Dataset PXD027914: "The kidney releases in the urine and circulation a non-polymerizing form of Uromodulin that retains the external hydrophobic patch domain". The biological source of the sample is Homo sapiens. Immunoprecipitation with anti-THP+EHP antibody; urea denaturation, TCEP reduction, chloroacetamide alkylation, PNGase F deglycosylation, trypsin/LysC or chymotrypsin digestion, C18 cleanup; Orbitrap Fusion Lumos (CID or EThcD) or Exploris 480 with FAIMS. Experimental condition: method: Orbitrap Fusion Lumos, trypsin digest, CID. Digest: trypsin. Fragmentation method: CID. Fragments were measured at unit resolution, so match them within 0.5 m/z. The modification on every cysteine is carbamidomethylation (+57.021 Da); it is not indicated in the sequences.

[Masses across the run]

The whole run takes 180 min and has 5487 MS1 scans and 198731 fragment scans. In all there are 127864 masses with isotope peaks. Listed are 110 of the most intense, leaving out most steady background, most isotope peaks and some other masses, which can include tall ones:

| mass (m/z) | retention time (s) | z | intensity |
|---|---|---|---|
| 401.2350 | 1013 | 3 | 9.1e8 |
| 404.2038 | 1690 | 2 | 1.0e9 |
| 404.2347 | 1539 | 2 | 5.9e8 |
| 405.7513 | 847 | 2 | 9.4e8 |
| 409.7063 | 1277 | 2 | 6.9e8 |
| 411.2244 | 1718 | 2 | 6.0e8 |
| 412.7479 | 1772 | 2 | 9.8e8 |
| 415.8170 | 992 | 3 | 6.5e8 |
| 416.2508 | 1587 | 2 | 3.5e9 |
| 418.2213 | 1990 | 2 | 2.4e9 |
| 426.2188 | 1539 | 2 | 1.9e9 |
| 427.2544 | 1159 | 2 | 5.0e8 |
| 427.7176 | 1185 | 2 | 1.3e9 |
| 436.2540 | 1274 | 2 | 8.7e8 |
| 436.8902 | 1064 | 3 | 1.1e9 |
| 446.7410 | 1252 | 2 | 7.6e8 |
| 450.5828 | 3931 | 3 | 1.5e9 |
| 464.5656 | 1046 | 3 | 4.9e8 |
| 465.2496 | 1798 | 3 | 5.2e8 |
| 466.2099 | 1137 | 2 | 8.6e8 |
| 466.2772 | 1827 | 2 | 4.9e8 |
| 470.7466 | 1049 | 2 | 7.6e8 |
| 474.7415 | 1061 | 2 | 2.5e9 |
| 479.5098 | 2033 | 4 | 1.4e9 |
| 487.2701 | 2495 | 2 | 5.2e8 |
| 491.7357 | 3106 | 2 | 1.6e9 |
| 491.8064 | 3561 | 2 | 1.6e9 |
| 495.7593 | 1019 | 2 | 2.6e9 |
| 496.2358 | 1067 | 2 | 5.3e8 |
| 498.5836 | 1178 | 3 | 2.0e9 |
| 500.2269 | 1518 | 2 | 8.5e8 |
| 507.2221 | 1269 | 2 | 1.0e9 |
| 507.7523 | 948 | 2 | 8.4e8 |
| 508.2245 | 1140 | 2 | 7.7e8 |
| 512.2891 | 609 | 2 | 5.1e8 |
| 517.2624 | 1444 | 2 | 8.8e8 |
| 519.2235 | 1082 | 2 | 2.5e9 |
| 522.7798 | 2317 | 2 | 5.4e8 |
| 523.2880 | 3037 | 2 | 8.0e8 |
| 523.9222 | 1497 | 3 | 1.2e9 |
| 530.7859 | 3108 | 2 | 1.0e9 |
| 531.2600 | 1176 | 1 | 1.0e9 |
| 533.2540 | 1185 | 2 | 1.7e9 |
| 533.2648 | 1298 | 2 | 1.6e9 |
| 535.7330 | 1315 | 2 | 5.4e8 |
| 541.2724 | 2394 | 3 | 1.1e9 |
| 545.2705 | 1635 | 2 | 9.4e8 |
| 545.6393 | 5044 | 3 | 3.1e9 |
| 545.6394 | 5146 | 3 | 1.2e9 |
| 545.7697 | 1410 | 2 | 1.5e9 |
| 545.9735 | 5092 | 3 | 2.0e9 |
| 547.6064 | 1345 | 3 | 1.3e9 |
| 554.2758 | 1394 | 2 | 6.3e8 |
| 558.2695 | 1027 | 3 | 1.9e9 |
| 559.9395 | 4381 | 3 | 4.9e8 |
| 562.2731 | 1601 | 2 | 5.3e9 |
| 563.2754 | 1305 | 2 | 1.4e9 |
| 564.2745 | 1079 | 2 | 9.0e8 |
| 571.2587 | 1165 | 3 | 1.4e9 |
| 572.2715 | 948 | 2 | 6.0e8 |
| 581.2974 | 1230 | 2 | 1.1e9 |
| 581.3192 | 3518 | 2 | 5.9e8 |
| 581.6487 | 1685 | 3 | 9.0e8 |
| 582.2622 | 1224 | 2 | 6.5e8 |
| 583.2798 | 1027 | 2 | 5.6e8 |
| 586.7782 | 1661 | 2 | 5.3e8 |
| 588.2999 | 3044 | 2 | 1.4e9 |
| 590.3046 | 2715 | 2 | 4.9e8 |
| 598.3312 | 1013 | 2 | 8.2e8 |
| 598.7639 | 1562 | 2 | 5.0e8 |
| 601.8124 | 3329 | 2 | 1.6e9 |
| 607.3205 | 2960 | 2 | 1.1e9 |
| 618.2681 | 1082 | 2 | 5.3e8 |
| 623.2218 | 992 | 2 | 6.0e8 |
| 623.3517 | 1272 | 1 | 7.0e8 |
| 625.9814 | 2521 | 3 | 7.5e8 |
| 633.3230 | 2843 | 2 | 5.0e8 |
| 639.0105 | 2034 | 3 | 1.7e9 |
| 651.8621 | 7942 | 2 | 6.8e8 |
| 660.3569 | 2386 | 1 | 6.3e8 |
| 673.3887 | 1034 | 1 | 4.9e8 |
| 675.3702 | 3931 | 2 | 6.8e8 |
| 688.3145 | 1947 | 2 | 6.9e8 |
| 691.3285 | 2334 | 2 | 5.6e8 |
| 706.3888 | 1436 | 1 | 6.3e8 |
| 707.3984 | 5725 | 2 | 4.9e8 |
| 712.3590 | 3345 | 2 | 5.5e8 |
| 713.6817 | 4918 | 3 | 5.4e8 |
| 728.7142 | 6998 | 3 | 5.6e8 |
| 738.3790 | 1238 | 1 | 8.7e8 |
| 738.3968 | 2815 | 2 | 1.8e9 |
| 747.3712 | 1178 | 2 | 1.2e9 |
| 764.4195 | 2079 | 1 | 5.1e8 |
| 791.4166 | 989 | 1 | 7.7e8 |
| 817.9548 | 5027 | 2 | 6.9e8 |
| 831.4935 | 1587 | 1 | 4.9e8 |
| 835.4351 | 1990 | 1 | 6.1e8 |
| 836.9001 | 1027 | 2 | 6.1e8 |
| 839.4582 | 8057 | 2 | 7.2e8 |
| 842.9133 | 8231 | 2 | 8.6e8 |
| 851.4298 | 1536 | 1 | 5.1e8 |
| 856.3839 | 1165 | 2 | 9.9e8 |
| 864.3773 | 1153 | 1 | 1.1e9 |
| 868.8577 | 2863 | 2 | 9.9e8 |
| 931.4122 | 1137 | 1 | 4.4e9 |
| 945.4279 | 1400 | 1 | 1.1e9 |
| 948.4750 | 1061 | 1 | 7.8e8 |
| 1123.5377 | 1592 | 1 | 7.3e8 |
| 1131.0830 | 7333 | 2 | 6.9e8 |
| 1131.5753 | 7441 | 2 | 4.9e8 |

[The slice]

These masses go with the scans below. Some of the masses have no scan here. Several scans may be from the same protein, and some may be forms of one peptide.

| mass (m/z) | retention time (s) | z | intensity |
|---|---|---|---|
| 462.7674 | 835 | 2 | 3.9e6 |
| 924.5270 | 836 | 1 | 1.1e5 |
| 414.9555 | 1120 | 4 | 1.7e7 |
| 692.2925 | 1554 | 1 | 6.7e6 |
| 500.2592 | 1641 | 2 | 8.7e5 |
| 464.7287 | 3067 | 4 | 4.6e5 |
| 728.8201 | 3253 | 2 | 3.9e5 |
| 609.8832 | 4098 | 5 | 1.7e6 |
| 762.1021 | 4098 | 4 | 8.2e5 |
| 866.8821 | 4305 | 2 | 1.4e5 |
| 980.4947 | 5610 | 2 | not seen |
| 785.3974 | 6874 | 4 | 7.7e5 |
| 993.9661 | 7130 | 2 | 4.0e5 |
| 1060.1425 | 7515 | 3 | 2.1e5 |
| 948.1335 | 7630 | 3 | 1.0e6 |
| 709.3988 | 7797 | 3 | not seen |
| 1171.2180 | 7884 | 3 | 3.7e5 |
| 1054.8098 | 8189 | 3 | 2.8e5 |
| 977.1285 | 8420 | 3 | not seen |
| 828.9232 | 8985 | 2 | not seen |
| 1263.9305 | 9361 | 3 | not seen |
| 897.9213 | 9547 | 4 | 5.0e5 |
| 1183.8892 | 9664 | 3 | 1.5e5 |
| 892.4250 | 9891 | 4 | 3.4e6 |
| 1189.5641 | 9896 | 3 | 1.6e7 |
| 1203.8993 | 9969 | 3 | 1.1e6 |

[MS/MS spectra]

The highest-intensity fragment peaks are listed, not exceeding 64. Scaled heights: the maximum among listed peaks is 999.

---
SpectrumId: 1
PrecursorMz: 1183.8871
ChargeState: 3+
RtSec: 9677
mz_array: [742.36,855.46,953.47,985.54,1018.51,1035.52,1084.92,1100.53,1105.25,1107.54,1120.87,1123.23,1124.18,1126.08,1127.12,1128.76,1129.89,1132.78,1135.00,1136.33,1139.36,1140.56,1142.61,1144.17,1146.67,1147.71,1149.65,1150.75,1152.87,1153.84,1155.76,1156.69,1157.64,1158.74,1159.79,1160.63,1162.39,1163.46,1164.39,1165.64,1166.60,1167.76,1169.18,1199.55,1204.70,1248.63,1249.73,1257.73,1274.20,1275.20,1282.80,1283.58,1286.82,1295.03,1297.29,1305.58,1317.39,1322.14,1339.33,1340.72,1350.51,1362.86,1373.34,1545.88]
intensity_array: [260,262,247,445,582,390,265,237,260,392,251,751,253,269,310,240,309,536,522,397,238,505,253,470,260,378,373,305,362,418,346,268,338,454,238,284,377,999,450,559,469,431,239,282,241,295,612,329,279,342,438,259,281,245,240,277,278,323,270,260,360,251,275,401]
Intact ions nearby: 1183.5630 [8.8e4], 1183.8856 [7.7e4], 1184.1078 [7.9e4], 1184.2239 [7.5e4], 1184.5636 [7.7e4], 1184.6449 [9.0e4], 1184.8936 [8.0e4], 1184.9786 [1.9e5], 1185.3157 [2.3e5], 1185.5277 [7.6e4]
Identified fragments: 742.36 [y6], 855.46 [y7], 953.47 [y15(2+)], 985.54 [b9 or b18(2+)], 1018.51 [y8], 1100.53 [b10], 1123.23 [b20(2+)], 1132.78 [y18(2+)], 1199.55 [b11], 1204.70 [y9], 1257.73 [b22-H2O(2+)], 1274.20 [y21-H2O(2+)], 1286.82 [b12], 1305.58 [y10], 1339.33 [b23-H2O(2+)], 1373.34 [y23-H2O(2+)]
Candidates: {"TPEVTCVVVDVSQDDPEVQFTWYIN[-17.0265]NEQVR": "very weak", "TPEVTCVVVDVSQDDPEVQFTWYINN[-17.0265]EQVR": "very weak", "TPEVTCVVVDVSQDDPEVQFTWYINNEQ[-17.0265]VR": "very weak"}
These differ only in where the modification sits.

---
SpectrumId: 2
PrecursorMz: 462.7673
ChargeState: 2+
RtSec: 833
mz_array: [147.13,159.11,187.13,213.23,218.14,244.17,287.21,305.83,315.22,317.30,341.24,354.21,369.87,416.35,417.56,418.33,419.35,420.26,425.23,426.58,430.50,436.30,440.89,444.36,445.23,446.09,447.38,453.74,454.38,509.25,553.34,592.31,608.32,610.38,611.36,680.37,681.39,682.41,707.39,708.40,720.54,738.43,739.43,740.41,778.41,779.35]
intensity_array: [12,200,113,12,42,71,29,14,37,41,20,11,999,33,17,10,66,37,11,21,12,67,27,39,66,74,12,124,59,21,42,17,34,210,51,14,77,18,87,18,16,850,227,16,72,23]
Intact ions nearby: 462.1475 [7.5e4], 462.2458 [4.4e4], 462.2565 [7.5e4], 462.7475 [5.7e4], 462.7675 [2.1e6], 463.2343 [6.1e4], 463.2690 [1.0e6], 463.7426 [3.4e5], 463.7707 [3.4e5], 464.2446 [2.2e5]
Identified fragments: 147.13 [y1], 159.11 [a2], 187.13 [b2], 218.14 [y2], 244.17 [b3], 287.21 [a4], 315.22 [b4], 317.30 [y3], 341.24 [y7(2+)], 354.21 [b5-H2O], 369.87 [y8(2+)], 416.35 [y4], 419.35 [y9(2+)], 453.74 [precursor-H2O(2+)], 509.25 [b6], 553.34 [y5], 608.32 [b7], 610.38 [y6], 611.36 [y6 iso1], 681.39 [y7], 682.41 [y7 iso1], 707.39 [b8], 708.40 [b8 iso1], 738.43 [y8], 739.43 [y8 iso1], 778.41 [b9], 779.35 [b9 iso1]
Candidates: {"SVGAGHVVAK": "very strong"}

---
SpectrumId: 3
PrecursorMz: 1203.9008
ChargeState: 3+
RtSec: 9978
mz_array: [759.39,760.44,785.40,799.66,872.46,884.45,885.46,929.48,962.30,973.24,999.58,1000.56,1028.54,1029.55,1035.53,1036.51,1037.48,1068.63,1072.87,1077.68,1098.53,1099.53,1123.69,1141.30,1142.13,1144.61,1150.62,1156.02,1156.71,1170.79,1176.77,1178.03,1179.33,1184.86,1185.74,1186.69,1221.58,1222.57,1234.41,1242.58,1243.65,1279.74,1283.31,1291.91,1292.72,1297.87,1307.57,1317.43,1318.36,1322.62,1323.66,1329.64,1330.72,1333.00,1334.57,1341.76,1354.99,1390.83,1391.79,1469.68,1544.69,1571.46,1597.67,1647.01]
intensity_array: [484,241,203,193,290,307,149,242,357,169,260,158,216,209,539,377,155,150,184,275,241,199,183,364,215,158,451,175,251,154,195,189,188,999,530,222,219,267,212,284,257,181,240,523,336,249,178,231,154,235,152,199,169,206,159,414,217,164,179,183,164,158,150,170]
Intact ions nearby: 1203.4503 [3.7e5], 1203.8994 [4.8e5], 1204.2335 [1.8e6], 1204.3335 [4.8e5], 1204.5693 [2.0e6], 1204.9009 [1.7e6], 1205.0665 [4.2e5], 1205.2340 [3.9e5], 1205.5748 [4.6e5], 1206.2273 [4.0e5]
Identified fragments: 759.39 [y6], 760.44 [y6 iso1], 872.46 [y7], 929.48 [b8], 962.30 [y15(2+)], 1028.54 [b9], 1035.53 [y8], 1036.51 [y8 iso1], 1141.30 [y18(2+)], 1144.61 [b20(2+)], 1184.86 [y19(2+)], 1221.58 [y9], 1234.41 [y20(2+)], 1242.58 [b11], 1243.65 [b11 iso1], 1291.91 [y21(2+)], 1322.62 [y10], 1323.66 [y10 iso1], 1329.64 [b12], 1330.72 [b12 iso1], 1390.83 [y23(2+)], 1469.68 [y11], 1544.69 [a14], 1597.67 [y12]
Candidates: {"[+43.0058]-TPEVTCVVVDVSQDDPEVQFTWYINNEQVR": "very weak"}

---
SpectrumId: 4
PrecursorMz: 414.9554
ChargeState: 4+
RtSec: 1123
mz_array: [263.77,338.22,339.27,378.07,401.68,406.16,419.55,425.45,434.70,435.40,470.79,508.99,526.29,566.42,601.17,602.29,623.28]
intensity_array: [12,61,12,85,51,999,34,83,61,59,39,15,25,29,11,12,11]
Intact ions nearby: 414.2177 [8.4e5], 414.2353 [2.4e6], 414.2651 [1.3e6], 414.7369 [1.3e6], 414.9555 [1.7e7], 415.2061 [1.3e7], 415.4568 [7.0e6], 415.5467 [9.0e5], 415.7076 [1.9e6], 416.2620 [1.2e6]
Identified fragments: 338.22 [y2], 378.07 [b9(3+)], 435.40 [b7(2+)], 526.29 [y4], 566.42 [b9(2+)]
Candidates: {"TKPREEQFN[+0.9840]STYR": "weak", "TKPREEQ[+0.9840]FNSTYR": "very weak"}
These differ only in where the modification sits.

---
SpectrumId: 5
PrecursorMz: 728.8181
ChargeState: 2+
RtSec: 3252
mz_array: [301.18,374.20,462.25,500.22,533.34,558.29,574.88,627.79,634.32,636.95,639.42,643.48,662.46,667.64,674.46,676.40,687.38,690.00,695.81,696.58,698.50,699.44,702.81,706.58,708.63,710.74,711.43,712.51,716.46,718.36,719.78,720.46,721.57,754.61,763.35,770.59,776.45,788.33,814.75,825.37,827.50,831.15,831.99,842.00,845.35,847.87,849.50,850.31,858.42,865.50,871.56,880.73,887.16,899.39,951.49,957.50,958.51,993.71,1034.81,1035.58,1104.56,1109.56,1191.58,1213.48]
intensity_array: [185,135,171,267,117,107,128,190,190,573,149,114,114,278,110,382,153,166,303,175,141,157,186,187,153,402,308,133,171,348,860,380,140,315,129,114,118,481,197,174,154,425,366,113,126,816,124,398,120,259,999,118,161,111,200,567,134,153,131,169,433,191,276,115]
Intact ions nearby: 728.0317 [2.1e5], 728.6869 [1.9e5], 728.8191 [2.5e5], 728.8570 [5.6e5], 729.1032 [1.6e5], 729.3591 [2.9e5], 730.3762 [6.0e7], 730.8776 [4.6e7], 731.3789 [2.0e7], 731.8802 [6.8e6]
Identified fragments: 500.22 [y4], 558.29 [b4], 676.40 [b11(2+) or y11-H2O(2+)], 687.38 [b5], 719.78 [precursor-H2O(2+)], 770.59 [y7], 858.42 [b7], 899.39 [y8], 957.50 [b8], 958.51 [b8 iso1], 1104.56 [b9], 1191.58 [b10], 1213.48 [y10]
Candidates: {"SRWQEGNVFSCS": "very strong"}

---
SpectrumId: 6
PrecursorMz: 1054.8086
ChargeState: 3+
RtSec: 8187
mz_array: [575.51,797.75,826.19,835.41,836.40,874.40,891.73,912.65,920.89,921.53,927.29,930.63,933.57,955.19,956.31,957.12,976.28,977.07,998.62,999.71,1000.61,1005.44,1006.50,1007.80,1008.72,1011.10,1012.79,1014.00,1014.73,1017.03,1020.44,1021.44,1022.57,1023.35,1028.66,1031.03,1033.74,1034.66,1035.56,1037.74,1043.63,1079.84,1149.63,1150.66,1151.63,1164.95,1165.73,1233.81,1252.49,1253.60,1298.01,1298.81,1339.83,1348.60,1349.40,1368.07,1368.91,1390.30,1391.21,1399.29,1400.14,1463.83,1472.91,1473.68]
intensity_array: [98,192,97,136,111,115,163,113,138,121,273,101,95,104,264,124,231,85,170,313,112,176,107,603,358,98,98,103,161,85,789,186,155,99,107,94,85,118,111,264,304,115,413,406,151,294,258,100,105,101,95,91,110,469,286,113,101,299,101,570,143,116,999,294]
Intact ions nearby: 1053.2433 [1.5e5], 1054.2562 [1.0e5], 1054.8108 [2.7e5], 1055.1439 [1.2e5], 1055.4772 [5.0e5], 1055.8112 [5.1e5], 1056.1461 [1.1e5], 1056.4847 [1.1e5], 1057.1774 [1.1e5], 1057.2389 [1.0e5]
Identified fragments: 575.51 [b9(2+)], 797.75 [b13(2+)], 826.19 [b14(2+)], 835.41 [y7], 874.40 [b7], 891.73 [b15(2+)], 956.31 [b16(2+)], 999.71 [b17(2+)], 1005.44 [y9], 1006.50 [y9 iso1], 1007.80 [y18(2+)], 1079.84 [b18(2+)], 1149.63 [b9], 1164.95 [b20(2+)], 1252.49 [y11], 1253.60 [y11 iso1], 1348.60 [b23(2+)]
Candidates: {"FRCPEALFQPSFLGMESCGIHETTFNS": "strong"}

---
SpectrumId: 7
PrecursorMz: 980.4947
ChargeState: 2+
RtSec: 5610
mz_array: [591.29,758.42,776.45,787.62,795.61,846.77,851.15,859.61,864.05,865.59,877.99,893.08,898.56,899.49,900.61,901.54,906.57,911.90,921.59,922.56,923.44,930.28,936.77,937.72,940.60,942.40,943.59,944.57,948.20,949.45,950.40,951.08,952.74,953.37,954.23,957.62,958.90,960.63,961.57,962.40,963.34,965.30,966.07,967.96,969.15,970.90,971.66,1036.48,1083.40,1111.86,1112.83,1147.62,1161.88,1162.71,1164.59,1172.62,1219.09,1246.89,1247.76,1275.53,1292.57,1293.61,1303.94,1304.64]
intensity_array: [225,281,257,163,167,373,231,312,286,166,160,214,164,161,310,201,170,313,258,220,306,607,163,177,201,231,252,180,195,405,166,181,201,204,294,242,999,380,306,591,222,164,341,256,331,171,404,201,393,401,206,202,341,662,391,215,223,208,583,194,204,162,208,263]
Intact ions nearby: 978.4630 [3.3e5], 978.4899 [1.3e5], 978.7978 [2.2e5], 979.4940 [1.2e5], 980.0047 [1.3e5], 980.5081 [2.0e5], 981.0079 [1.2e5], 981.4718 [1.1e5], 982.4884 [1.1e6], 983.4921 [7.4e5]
Identified fragments: -
Candidates: not identified

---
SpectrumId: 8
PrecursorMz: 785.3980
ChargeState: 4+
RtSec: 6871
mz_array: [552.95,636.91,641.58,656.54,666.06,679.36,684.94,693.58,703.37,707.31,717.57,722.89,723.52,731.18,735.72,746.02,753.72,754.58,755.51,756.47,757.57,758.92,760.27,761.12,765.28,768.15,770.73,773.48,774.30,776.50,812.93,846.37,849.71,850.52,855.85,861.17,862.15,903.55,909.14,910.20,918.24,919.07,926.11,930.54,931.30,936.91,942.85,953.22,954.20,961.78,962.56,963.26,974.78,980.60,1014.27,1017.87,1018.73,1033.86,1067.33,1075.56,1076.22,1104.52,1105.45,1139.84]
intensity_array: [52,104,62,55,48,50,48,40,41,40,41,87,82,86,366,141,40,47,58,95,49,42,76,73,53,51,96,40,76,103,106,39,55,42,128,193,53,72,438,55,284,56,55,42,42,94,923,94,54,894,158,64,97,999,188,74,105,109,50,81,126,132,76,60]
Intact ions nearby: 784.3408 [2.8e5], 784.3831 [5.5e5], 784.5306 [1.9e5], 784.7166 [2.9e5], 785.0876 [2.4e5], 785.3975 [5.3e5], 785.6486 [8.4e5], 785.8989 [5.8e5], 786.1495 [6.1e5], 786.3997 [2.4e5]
Identified fragments: 703.37 [b6], 722.89 [y12(2+)], 756.47 [b7-H2O], 757.57 [b7-H2O iso1], 774.30 [b7], 812.93 [y21(3+)], 861.17 [y14(2+)], 909.14 [y23(3+)], 918.24 [y15(2+)], 942.85 [y24(3+)], 961.78 [y16(2+)], 980.60 [y25(3+)], 1075.56 [y18(2+)], 1104.52 [b10], 1105.45 [b10 iso1]
Candidates: {"VTITCQASQDISNYLNWYQQKPGKAPK": "very strong"}

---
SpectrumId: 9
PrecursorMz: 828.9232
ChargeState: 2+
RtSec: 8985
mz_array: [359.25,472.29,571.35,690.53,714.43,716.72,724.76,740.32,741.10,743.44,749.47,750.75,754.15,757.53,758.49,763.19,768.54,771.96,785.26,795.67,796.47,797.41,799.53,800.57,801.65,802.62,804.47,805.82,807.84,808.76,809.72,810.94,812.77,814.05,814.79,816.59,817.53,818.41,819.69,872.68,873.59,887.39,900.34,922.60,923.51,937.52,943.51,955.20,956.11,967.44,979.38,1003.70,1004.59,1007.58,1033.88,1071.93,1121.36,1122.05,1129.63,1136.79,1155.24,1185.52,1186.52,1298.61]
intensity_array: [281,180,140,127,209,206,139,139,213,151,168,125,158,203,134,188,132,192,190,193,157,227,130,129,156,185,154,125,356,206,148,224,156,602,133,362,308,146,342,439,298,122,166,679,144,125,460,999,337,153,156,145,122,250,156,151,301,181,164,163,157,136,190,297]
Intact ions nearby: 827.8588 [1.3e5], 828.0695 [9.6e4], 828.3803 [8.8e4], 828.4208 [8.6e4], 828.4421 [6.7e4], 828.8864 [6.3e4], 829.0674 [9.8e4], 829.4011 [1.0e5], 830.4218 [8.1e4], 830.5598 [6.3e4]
Identified fragments: 359.25 [y3], 472.29 [y4], 571.35 [y5], 714.43 [b6], 757.53 [y6], 785.26 [b7], 819.69 [precursor-H2O(2+)], 872.68 [y7], 873.59 [y7 iso1], 900.34 [b8], 943.51 [y8], 1129.63 [y9], 1185.52 [b10], 1186.52 [y10], 1298.61 [b11]
Candidates: {"LEDLGWADWVLSPR": "very strong"}

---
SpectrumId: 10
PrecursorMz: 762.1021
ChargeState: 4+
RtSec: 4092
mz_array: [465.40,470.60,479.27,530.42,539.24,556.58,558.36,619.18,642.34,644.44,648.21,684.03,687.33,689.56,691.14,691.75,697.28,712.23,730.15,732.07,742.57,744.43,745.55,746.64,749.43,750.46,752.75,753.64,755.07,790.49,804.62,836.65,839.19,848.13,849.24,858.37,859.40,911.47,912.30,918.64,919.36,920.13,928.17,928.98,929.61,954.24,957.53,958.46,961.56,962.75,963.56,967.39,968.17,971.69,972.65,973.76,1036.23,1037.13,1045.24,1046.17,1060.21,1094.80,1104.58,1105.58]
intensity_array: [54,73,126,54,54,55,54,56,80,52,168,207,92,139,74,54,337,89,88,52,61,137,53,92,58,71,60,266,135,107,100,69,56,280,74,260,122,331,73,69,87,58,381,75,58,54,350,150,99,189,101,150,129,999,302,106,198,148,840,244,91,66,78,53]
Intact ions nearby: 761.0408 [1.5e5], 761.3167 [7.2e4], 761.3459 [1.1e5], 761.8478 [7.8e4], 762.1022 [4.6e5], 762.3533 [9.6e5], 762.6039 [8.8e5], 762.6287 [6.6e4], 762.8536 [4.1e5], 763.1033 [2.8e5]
Compared with scan 5, the neutral mass is about 1588.76 Da heavier. Recurring here: scan 5's b4, b5, b7, b8 and b9.
Identified fragments: 479.27 [b8(2+)], 539.24 [y4], 558.36 [b4], 648.21 [y16(3+)], 687.33 [b5], 689.56 [y11(2+)], 697.28 [y17(3+)], 744.43 [b6], 745.55 [b6 iso1], 755.07 [y12(2+)], 790.49 [y6], 804.62 [y13(2+)], 848.13 [y14(2+)], 858.37 [b7], 859.40 [b7 iso1], 928.17 [y15(2+)], 957.53 [b8], 958.46 [b8 iso1], 971.69 [y16(2+)], 1045.24 [y17(2+)], 1060.21 [b18(2+)], 1104.58 [b9], 1105.58 [b9 iso1]
Candidates: {"SRWQEGNVFSCSVMHEALHNHYTQK": "very strong"}

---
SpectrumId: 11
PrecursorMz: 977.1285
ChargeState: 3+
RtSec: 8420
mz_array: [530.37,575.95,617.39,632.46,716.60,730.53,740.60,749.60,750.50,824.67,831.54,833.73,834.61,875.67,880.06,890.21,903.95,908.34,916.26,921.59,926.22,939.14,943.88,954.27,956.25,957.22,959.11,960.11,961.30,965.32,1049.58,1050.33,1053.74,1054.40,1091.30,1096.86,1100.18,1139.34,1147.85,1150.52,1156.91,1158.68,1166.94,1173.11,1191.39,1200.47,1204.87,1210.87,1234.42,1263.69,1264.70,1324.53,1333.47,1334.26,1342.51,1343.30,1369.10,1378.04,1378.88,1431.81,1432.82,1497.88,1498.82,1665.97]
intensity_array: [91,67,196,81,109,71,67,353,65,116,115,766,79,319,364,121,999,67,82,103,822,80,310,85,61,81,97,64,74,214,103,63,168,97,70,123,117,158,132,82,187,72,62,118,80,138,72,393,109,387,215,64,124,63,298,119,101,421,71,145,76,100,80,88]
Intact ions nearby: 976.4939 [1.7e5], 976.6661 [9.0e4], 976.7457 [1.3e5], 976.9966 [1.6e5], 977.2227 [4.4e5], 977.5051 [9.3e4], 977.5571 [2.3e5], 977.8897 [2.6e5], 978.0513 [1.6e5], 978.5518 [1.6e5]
Identified fragments: -
Candidates: unknown

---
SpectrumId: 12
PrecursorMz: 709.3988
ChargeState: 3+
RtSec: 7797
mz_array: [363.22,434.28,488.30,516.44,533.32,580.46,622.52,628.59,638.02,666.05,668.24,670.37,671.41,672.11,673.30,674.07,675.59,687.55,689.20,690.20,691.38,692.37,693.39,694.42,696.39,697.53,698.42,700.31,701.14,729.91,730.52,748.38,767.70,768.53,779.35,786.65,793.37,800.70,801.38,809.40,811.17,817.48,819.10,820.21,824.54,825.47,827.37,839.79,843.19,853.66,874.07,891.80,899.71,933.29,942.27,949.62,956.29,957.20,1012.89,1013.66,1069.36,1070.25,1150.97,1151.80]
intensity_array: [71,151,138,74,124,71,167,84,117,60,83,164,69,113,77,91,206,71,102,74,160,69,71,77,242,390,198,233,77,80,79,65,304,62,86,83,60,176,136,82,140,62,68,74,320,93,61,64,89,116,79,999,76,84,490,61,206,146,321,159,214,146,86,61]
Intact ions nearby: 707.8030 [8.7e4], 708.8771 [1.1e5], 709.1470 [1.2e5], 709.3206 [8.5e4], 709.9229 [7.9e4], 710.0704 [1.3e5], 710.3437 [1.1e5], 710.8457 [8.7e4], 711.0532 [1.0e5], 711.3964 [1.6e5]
Identified fragments: 488.30 [y4], 516.44 [y9(2+)], 580.46 [y10(2+)], 628.59 [y17(3+)], 668.24 [b6], 700.31 [y6], 701.14 [y6 iso1], 729.91 [y13(2+)], 786.65 [y14(2+)], 811.17 [b15-H2O(2+)], 820.21 [b15(2+)], 843.19 [y15(2+)], 891.80 [y16(2+)], 933.29 [b17(2+) or y17-H2O(2+)], 942.27 [y17(2+)], 949.62 [b9-H2O]
Candidates: {"DQTPLILSVKPSFLVPESR": "strong"}

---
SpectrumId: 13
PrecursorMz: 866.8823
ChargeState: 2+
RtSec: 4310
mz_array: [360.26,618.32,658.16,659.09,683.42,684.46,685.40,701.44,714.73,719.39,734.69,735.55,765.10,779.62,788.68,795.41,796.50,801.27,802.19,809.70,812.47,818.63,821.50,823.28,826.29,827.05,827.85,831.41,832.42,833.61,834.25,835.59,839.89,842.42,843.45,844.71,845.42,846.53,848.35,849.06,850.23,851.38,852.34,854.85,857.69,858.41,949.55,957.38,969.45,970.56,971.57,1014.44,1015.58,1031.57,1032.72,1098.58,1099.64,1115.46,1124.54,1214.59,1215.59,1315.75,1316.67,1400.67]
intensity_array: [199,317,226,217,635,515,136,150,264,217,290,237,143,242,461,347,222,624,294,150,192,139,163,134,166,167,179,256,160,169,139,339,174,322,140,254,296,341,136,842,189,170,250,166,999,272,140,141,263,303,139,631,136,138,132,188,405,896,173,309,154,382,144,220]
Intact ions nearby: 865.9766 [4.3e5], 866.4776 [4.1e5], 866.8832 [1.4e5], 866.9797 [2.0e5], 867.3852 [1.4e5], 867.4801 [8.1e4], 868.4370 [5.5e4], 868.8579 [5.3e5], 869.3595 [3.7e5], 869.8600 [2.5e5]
Identified fragments: 618.32 [b5], 701.44 [b6-H2O], 719.39 [b6], 765.10 [y13(2+)], 842.42 [y7], 843.45 [y7 iso1], 857.69 [precursor-H2O(2+)], 957.38 [y8], 1014.44 [y9], 1015.58 [y9 iso1], 1115.46 [y10], 1214.59 [y11], 1215.59 [y11 iso1], 1400.67 [y12]
Candidates: {"GFQWVTGDNN[+0.9840]TSYSR": "weak", "GFQWVTGDN[+0.9840]NTSYSR": "weak"}
These differ only in where the modification sits.

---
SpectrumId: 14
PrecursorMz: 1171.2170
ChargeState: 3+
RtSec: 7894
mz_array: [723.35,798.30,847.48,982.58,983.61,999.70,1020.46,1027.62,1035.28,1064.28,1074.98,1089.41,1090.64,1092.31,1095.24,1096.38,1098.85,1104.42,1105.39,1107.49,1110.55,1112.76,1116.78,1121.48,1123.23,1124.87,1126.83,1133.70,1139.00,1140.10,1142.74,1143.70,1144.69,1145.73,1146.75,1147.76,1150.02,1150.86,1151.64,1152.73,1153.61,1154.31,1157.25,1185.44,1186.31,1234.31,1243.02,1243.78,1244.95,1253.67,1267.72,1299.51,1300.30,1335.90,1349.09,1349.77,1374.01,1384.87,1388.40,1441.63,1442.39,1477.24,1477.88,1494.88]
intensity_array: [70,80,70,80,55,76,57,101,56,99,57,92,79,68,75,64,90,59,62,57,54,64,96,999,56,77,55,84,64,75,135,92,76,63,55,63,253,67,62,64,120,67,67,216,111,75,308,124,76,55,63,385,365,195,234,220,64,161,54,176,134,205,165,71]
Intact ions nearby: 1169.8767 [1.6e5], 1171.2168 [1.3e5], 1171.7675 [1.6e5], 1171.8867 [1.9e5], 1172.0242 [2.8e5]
Identified fragments: -
Candidates: no peptide assigned

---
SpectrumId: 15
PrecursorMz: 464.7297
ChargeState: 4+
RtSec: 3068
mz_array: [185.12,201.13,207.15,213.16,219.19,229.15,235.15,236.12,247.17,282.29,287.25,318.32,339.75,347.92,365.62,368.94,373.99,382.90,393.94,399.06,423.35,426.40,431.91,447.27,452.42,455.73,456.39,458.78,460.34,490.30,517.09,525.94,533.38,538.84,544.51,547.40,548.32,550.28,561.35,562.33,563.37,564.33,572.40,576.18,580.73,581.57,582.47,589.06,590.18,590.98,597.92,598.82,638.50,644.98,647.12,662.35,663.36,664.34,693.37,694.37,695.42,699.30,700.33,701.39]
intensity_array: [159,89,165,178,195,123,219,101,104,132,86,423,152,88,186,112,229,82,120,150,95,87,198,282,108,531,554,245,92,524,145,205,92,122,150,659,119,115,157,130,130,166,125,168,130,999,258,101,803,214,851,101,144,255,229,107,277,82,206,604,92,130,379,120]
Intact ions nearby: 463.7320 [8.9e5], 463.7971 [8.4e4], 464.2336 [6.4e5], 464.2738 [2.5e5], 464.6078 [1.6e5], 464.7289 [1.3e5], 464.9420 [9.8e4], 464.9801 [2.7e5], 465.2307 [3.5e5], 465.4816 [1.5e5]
Identified fragments: 185.12 [b2], 282.29 [b3 or y4(2+)], 452.42 [b5], 647.12 [b13(2+)]
Candidates: {"AIPVAQDLNAPSDWDSR selected as M+1": "weak"}

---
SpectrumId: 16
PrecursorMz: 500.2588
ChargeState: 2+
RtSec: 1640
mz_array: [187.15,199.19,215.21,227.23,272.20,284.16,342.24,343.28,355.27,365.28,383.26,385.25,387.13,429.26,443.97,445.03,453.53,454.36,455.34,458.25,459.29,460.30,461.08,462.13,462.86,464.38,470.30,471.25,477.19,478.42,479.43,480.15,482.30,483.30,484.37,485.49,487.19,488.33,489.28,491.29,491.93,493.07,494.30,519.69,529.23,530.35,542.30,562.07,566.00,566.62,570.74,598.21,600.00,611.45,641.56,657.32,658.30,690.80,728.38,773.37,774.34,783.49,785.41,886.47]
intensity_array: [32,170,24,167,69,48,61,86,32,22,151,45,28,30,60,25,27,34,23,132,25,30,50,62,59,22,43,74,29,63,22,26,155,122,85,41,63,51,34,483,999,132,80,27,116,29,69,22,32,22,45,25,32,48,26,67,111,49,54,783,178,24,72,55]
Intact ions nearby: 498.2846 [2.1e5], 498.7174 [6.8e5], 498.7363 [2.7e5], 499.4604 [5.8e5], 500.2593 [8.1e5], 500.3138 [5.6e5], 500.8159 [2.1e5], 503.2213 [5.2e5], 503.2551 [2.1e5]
Identified fragments: 199.19 [a2], 227.23 [b2], 272.20 [y2], 342.24 [b3], 343.28 [y3], 458.25 [y4], 459.29 [y4 iso1], 471.25 [b4], 491.29 [precursor-H2O(2+)], 529.23 [y5], 530.35 [y5 iso1], 542.30 [b5], 657.32 [b6], 658.30 [y6], 728.38 [b7], 773.37 [y7], 774.34 [y7 iso1], 886.47 [y8]
Candidates: {"ILDEADAPR": "very strong"}

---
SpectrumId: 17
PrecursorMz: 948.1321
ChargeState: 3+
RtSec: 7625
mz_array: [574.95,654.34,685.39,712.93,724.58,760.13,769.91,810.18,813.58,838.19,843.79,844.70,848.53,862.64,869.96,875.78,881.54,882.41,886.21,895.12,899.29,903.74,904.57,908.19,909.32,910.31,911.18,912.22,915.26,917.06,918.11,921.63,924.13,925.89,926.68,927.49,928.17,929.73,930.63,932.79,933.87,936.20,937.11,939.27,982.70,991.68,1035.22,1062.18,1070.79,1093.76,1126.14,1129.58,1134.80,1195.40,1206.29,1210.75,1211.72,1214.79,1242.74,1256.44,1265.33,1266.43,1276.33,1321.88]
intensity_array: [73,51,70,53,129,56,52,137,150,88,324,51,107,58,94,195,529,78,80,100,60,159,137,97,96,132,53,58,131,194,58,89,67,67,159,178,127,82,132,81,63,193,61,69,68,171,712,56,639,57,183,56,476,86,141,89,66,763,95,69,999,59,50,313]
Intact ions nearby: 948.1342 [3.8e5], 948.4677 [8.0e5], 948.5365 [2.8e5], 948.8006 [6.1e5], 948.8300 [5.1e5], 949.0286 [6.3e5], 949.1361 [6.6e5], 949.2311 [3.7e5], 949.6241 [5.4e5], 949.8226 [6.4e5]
Compared with scan 8, this peptide measures about 296.19 Da lighter. Moved by the same mass, divided by the ion's charge: scan 8's y14(2+) to 712.93 (y11(2+) here), y15(2+) to 769.91 (y12(2+) here), y16(2+) to 813.58 (y13(2+) here), y18(2+) to 927.49 (y15(2+) here), y23(3+) to 810.18 (y20(3+) here).
Identified fragments: 712.93 [y11(2+)], 769.91 [y12(2+)], 810.18 [y20(3+)], 813.58 [y13(2+)], 843.79 [y21(3+)], 848.53 [y7], 869.96 [y14(2+)], 881.54 [y22(3+)], 915.26 [y23(3+)], 927.49 [y15(2+)], 991.68 [y16(2+)], 1035.22 [y17(2+)], 1070.79 [y18(2+)], 1134.80 [y19(2+)], 1214.79 [y20(2+)], 1265.33 [y21(2+)], 1321.88 [y22(2+)]
Candidates: {"VTITCQASQDISNYLNWYQQKPGK": "very strong"}

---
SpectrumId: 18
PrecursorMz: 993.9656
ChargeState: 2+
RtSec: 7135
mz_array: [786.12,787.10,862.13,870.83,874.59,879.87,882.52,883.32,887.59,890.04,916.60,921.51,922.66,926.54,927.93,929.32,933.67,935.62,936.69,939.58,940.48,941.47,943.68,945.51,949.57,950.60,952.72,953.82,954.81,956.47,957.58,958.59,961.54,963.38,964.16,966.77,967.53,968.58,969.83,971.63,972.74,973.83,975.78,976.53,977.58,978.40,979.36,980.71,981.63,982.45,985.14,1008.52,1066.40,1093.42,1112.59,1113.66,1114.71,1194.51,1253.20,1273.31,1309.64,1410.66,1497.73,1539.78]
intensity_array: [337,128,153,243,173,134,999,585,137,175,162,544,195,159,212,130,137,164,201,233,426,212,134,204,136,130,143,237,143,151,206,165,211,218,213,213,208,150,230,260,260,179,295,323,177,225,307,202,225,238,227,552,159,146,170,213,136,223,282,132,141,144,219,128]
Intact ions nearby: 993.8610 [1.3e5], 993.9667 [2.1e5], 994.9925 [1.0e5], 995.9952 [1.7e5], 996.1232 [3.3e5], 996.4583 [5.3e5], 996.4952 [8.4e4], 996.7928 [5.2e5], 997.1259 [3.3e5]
Identified fragments: 921.51 [y8], 922.66 [y8 iso1], 979.36 [b8], 985.14 [precursor-H2O(2+)], 1008.52 [y9], 1066.40 [b9], 1194.51 [y10], 1309.64 [y11], 1410.66 [y12], 1497.73 [y13]
Candidates: {"FVGWSTDWSPYADQSIK": "strong"}

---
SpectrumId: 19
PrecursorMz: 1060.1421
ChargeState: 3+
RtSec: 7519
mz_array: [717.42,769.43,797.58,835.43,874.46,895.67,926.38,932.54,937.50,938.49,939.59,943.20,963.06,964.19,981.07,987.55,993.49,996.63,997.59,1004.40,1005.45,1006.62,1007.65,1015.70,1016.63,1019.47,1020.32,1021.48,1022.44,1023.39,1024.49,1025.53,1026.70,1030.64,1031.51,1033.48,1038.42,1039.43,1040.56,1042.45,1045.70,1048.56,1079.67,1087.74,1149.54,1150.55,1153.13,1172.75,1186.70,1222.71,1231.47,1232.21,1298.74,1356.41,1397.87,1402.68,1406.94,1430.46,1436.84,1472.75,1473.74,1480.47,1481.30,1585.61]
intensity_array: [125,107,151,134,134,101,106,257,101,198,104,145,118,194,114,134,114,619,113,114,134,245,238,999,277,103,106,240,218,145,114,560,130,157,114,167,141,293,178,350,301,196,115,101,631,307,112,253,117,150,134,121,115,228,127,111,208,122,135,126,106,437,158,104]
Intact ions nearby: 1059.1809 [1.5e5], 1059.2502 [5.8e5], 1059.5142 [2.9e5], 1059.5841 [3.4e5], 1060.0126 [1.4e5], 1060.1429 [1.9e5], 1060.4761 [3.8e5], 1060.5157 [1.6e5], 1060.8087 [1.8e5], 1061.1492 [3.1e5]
Compared with scan 6, this peptide measures about 16.00 Da heavier. Shared peaks include that scan's b7, b9, b13(2+), y7 and y9. Moved by the same mass, divided by the ion's charge: that scan's b16(2+) to 964.19, b18(2+) to 1087.74, b20(2+) to 1172.75, b23(2+) to 1356.41, y18(2+) to 1015.70.
Identified fragments: 797.58 [b13(2+)], 835.43 [y7], 874.46 [b7], 964.19 [b16(2+)], 1005.45 [y9], 1015.70 [y18(2+)], 1021.48 [b8], 1025.53 [b26(3+)], 1079.67 [y19(2+)], 1087.74 [b18(2+)], 1149.54 [b9], 1150.55 [b9 iso1], 1153.13 [y20(2+)], 1172.75 [b20(2+)], 1232.21 [b21-H2O(2+)], 1356.41 [b23(2+)], 1406.94 [b24(2+)], 1480.47 [b25(2+)], 1585.61 [y14]
Candidates: {"FRCPEALFQPSFLGM[+15.9949]ESCGIHETTFNS": "strong"}

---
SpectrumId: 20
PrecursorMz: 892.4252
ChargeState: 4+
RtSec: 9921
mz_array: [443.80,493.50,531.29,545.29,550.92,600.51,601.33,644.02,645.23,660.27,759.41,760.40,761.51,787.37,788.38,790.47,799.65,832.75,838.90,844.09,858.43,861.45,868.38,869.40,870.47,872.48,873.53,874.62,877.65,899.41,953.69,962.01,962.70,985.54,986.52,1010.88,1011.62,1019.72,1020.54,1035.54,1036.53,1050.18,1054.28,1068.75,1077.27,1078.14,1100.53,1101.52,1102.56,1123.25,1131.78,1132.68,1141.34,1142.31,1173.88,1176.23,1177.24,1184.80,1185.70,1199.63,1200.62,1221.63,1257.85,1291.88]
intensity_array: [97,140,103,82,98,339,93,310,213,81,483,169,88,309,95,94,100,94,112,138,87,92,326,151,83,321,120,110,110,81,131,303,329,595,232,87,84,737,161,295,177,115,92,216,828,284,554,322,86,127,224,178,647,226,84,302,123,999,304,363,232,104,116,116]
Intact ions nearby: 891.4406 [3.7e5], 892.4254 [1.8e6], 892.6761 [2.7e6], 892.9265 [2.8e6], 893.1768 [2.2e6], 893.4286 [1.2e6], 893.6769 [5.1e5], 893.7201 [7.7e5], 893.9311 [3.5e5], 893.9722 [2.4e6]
Identified fragments: 531.29 [y4], 759.41 [y6], 760.40 [y6 iso1], 787.37 [b7], 788.38 [b7 iso1], 799.65 [y12(2+)], 858.43 [a8], 872.48 [y7], 873.53 [y7 iso1], 962.01 [y15(2+)], 985.54 [b9 or b18(2+)], 1019.72 [y16(2+)], 1035.54 [y8], 1036.53 [y8 iso1], 1077.27 [y17(2+)], 1100.53 [b10], 1101.52 [b10 iso1], 1123.25 [b20(2+)], 1141.34 [y18(2+)], 1173.88 [b21(2+)], 1184.80 [y19(2+)], 1199.63 [b11], 1200.62 [b11 iso1], 1221.63 [y9], 1291.88 [y21(2+)]
Candidates: {"TPEVTCVVVDVSQDDPEVQFTWYINNEQVR": "very strong"}

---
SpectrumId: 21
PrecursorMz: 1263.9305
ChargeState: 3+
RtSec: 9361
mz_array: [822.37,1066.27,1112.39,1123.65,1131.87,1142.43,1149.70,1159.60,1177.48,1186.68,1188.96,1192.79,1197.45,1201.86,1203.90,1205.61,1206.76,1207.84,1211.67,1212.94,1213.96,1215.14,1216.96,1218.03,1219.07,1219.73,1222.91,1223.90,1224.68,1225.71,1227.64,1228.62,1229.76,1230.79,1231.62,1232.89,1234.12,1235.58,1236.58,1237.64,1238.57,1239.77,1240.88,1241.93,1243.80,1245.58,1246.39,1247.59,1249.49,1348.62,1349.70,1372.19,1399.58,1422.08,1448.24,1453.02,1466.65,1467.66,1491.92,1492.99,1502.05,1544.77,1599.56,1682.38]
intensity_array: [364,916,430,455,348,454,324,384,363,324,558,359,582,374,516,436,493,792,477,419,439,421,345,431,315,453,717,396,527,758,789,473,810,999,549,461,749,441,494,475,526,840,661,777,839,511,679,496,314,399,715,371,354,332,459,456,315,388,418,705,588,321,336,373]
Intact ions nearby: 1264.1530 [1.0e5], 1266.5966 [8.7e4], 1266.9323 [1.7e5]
Identified fragments: -
Candidates: unassigned

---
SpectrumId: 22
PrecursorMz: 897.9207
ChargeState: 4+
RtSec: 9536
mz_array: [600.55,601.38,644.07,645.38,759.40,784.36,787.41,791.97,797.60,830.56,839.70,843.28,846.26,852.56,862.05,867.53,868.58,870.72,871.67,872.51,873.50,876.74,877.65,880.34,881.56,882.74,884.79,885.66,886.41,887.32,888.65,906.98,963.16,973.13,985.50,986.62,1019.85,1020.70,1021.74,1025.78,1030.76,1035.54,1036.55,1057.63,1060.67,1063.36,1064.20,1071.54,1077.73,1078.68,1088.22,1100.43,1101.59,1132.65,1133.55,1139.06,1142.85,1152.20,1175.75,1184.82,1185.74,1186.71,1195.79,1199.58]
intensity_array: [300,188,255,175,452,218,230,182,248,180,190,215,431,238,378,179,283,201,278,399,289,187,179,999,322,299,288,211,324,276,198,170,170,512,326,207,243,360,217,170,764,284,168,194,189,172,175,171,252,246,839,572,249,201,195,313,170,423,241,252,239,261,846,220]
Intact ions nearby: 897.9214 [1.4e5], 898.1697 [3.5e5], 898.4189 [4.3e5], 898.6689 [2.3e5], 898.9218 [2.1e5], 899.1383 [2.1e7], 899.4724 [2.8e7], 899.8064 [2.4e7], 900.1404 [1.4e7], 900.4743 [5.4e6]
Identified fragments: 645.38 [y5], 759.40 [y6], 787.41 [b7], 872.51 [y7], 886.41 [b8], 985.50 [b9], 986.62 [b9 iso1], 1030.76 [y16(2+)], 1035.54 [y8], 1036.55 [y8 iso1], 1060.67 [b19(2+)], 1088.22 [y17(2+)], 1100.43 [b10], 1101.59 [b10 iso1], 1152.20 [y18(2+)], 1184.82 [b21(2+)], 1195.79 [y19(2+)], 1199.58 [b11]
Candidates: {"TPEVTCVVVDVSQDDPEVQFTWYINNEQVR with a sodium ion in place of a proton (+21.982 Da); the site is not settled": "weak"}

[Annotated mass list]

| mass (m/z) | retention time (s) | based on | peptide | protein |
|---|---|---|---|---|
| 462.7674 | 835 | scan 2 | SVGAGHVVAK | PCDHA12 (or a close relative) |
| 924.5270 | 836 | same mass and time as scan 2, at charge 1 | SVGAGHVVAK | PCDHA12 (or a close relative) |
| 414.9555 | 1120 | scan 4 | TKPREEQFN[+0.9840]STYR (only a guess) | IGHG4, if the peptide is right |
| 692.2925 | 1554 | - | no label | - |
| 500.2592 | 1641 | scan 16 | ILDEADAPR | PCDHA12 |
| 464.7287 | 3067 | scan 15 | AIPVAQDLNAPSDWDSR selected as M+1 (only a guess) | SPP1, if the peptide is right |
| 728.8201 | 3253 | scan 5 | SRWQEGNVFSCS | IGHG4 |
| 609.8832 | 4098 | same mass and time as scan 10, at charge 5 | SRWQEGNVFSCSVMHEALHNHYTQK | IGHG4 |
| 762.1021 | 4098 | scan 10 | SRWQEGNVFSCSVMHEALHNHYTQK | IGHG4 |
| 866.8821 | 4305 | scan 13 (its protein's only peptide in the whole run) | GFQWVTGDNN[+0.9840]TSYSR (site uncertain) | THBD (rests on one peptide) |
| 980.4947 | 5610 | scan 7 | no label | - |
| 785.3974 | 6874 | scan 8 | VTITCQASQDISNYLNWYQQKPGKAPK | IGKV1-33 |
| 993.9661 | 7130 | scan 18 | FVGWSTDWSPYADQSIK | ACE2 |
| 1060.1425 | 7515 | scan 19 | FRCPEALFQPSFLGM[+15.9949]ESCGIHETTFNS | ACTG1 (or a close relative) |
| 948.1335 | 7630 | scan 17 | VTITCQASQDISNYLNWYQQKPGK | IGKV1-33 |
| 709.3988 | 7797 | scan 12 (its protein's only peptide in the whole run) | DQTPLILSVKPSFLVPESR | KIAA1549 (rests on one peptide) |
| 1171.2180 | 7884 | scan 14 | no label | - |
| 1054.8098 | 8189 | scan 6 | FRCPEALFQPSFLGMESCGIHETTFNS | ACTG1 (or a close relative) |
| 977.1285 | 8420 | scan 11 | no label | - |
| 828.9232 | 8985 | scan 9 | LEDLGWADWVLSPR | GDF15 |
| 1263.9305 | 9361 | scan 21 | no label | - |
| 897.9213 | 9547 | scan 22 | TPEVTCVVVDVSQDDPEVQFTWYINNEQVR with a sodium ion in place of a proton (+21.982 Da) (unlocalised) (only a guess) | - |
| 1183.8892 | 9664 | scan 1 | TPEVTCVVVDVSQDDPEVQFTWYIN[-17.0265]NEQVR (only a guess) | - |
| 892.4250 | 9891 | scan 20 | TPEVTCVVVDVSQDDPEVQFTWYINNEQVR | - |
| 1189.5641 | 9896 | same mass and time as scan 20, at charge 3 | TPEVTCVVVDVSQDDPEVQFTWYINNEQVR | - |
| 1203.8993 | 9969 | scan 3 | [+43.0058]-TPEVTCVVVDVSQDDPEVQFTWYINNEQVR (only a guess) | - |

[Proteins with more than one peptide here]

- Scans 2 and 16: 2 peptides of Protocadherin alpha-12 (PCDHA12, Q9UN75). These scans cover residues 584-593 and 636-644 of its 941 residues. 1 of the peptides could also come from a close relative.
- Scans 5 and 10: 2 peptides of Immunoglobulin heavy constant gamma 4 (IGHG4, P01861). These scans cover residues 295-319 of its 396 residues. Scan 4 may belong here too.
- Scans 8 and 17: 2 peptides of Immunoglobulin kappa variable 1-33 (IGKV1-33, P01594). These scans cover residues 41-67 of its 117 residues.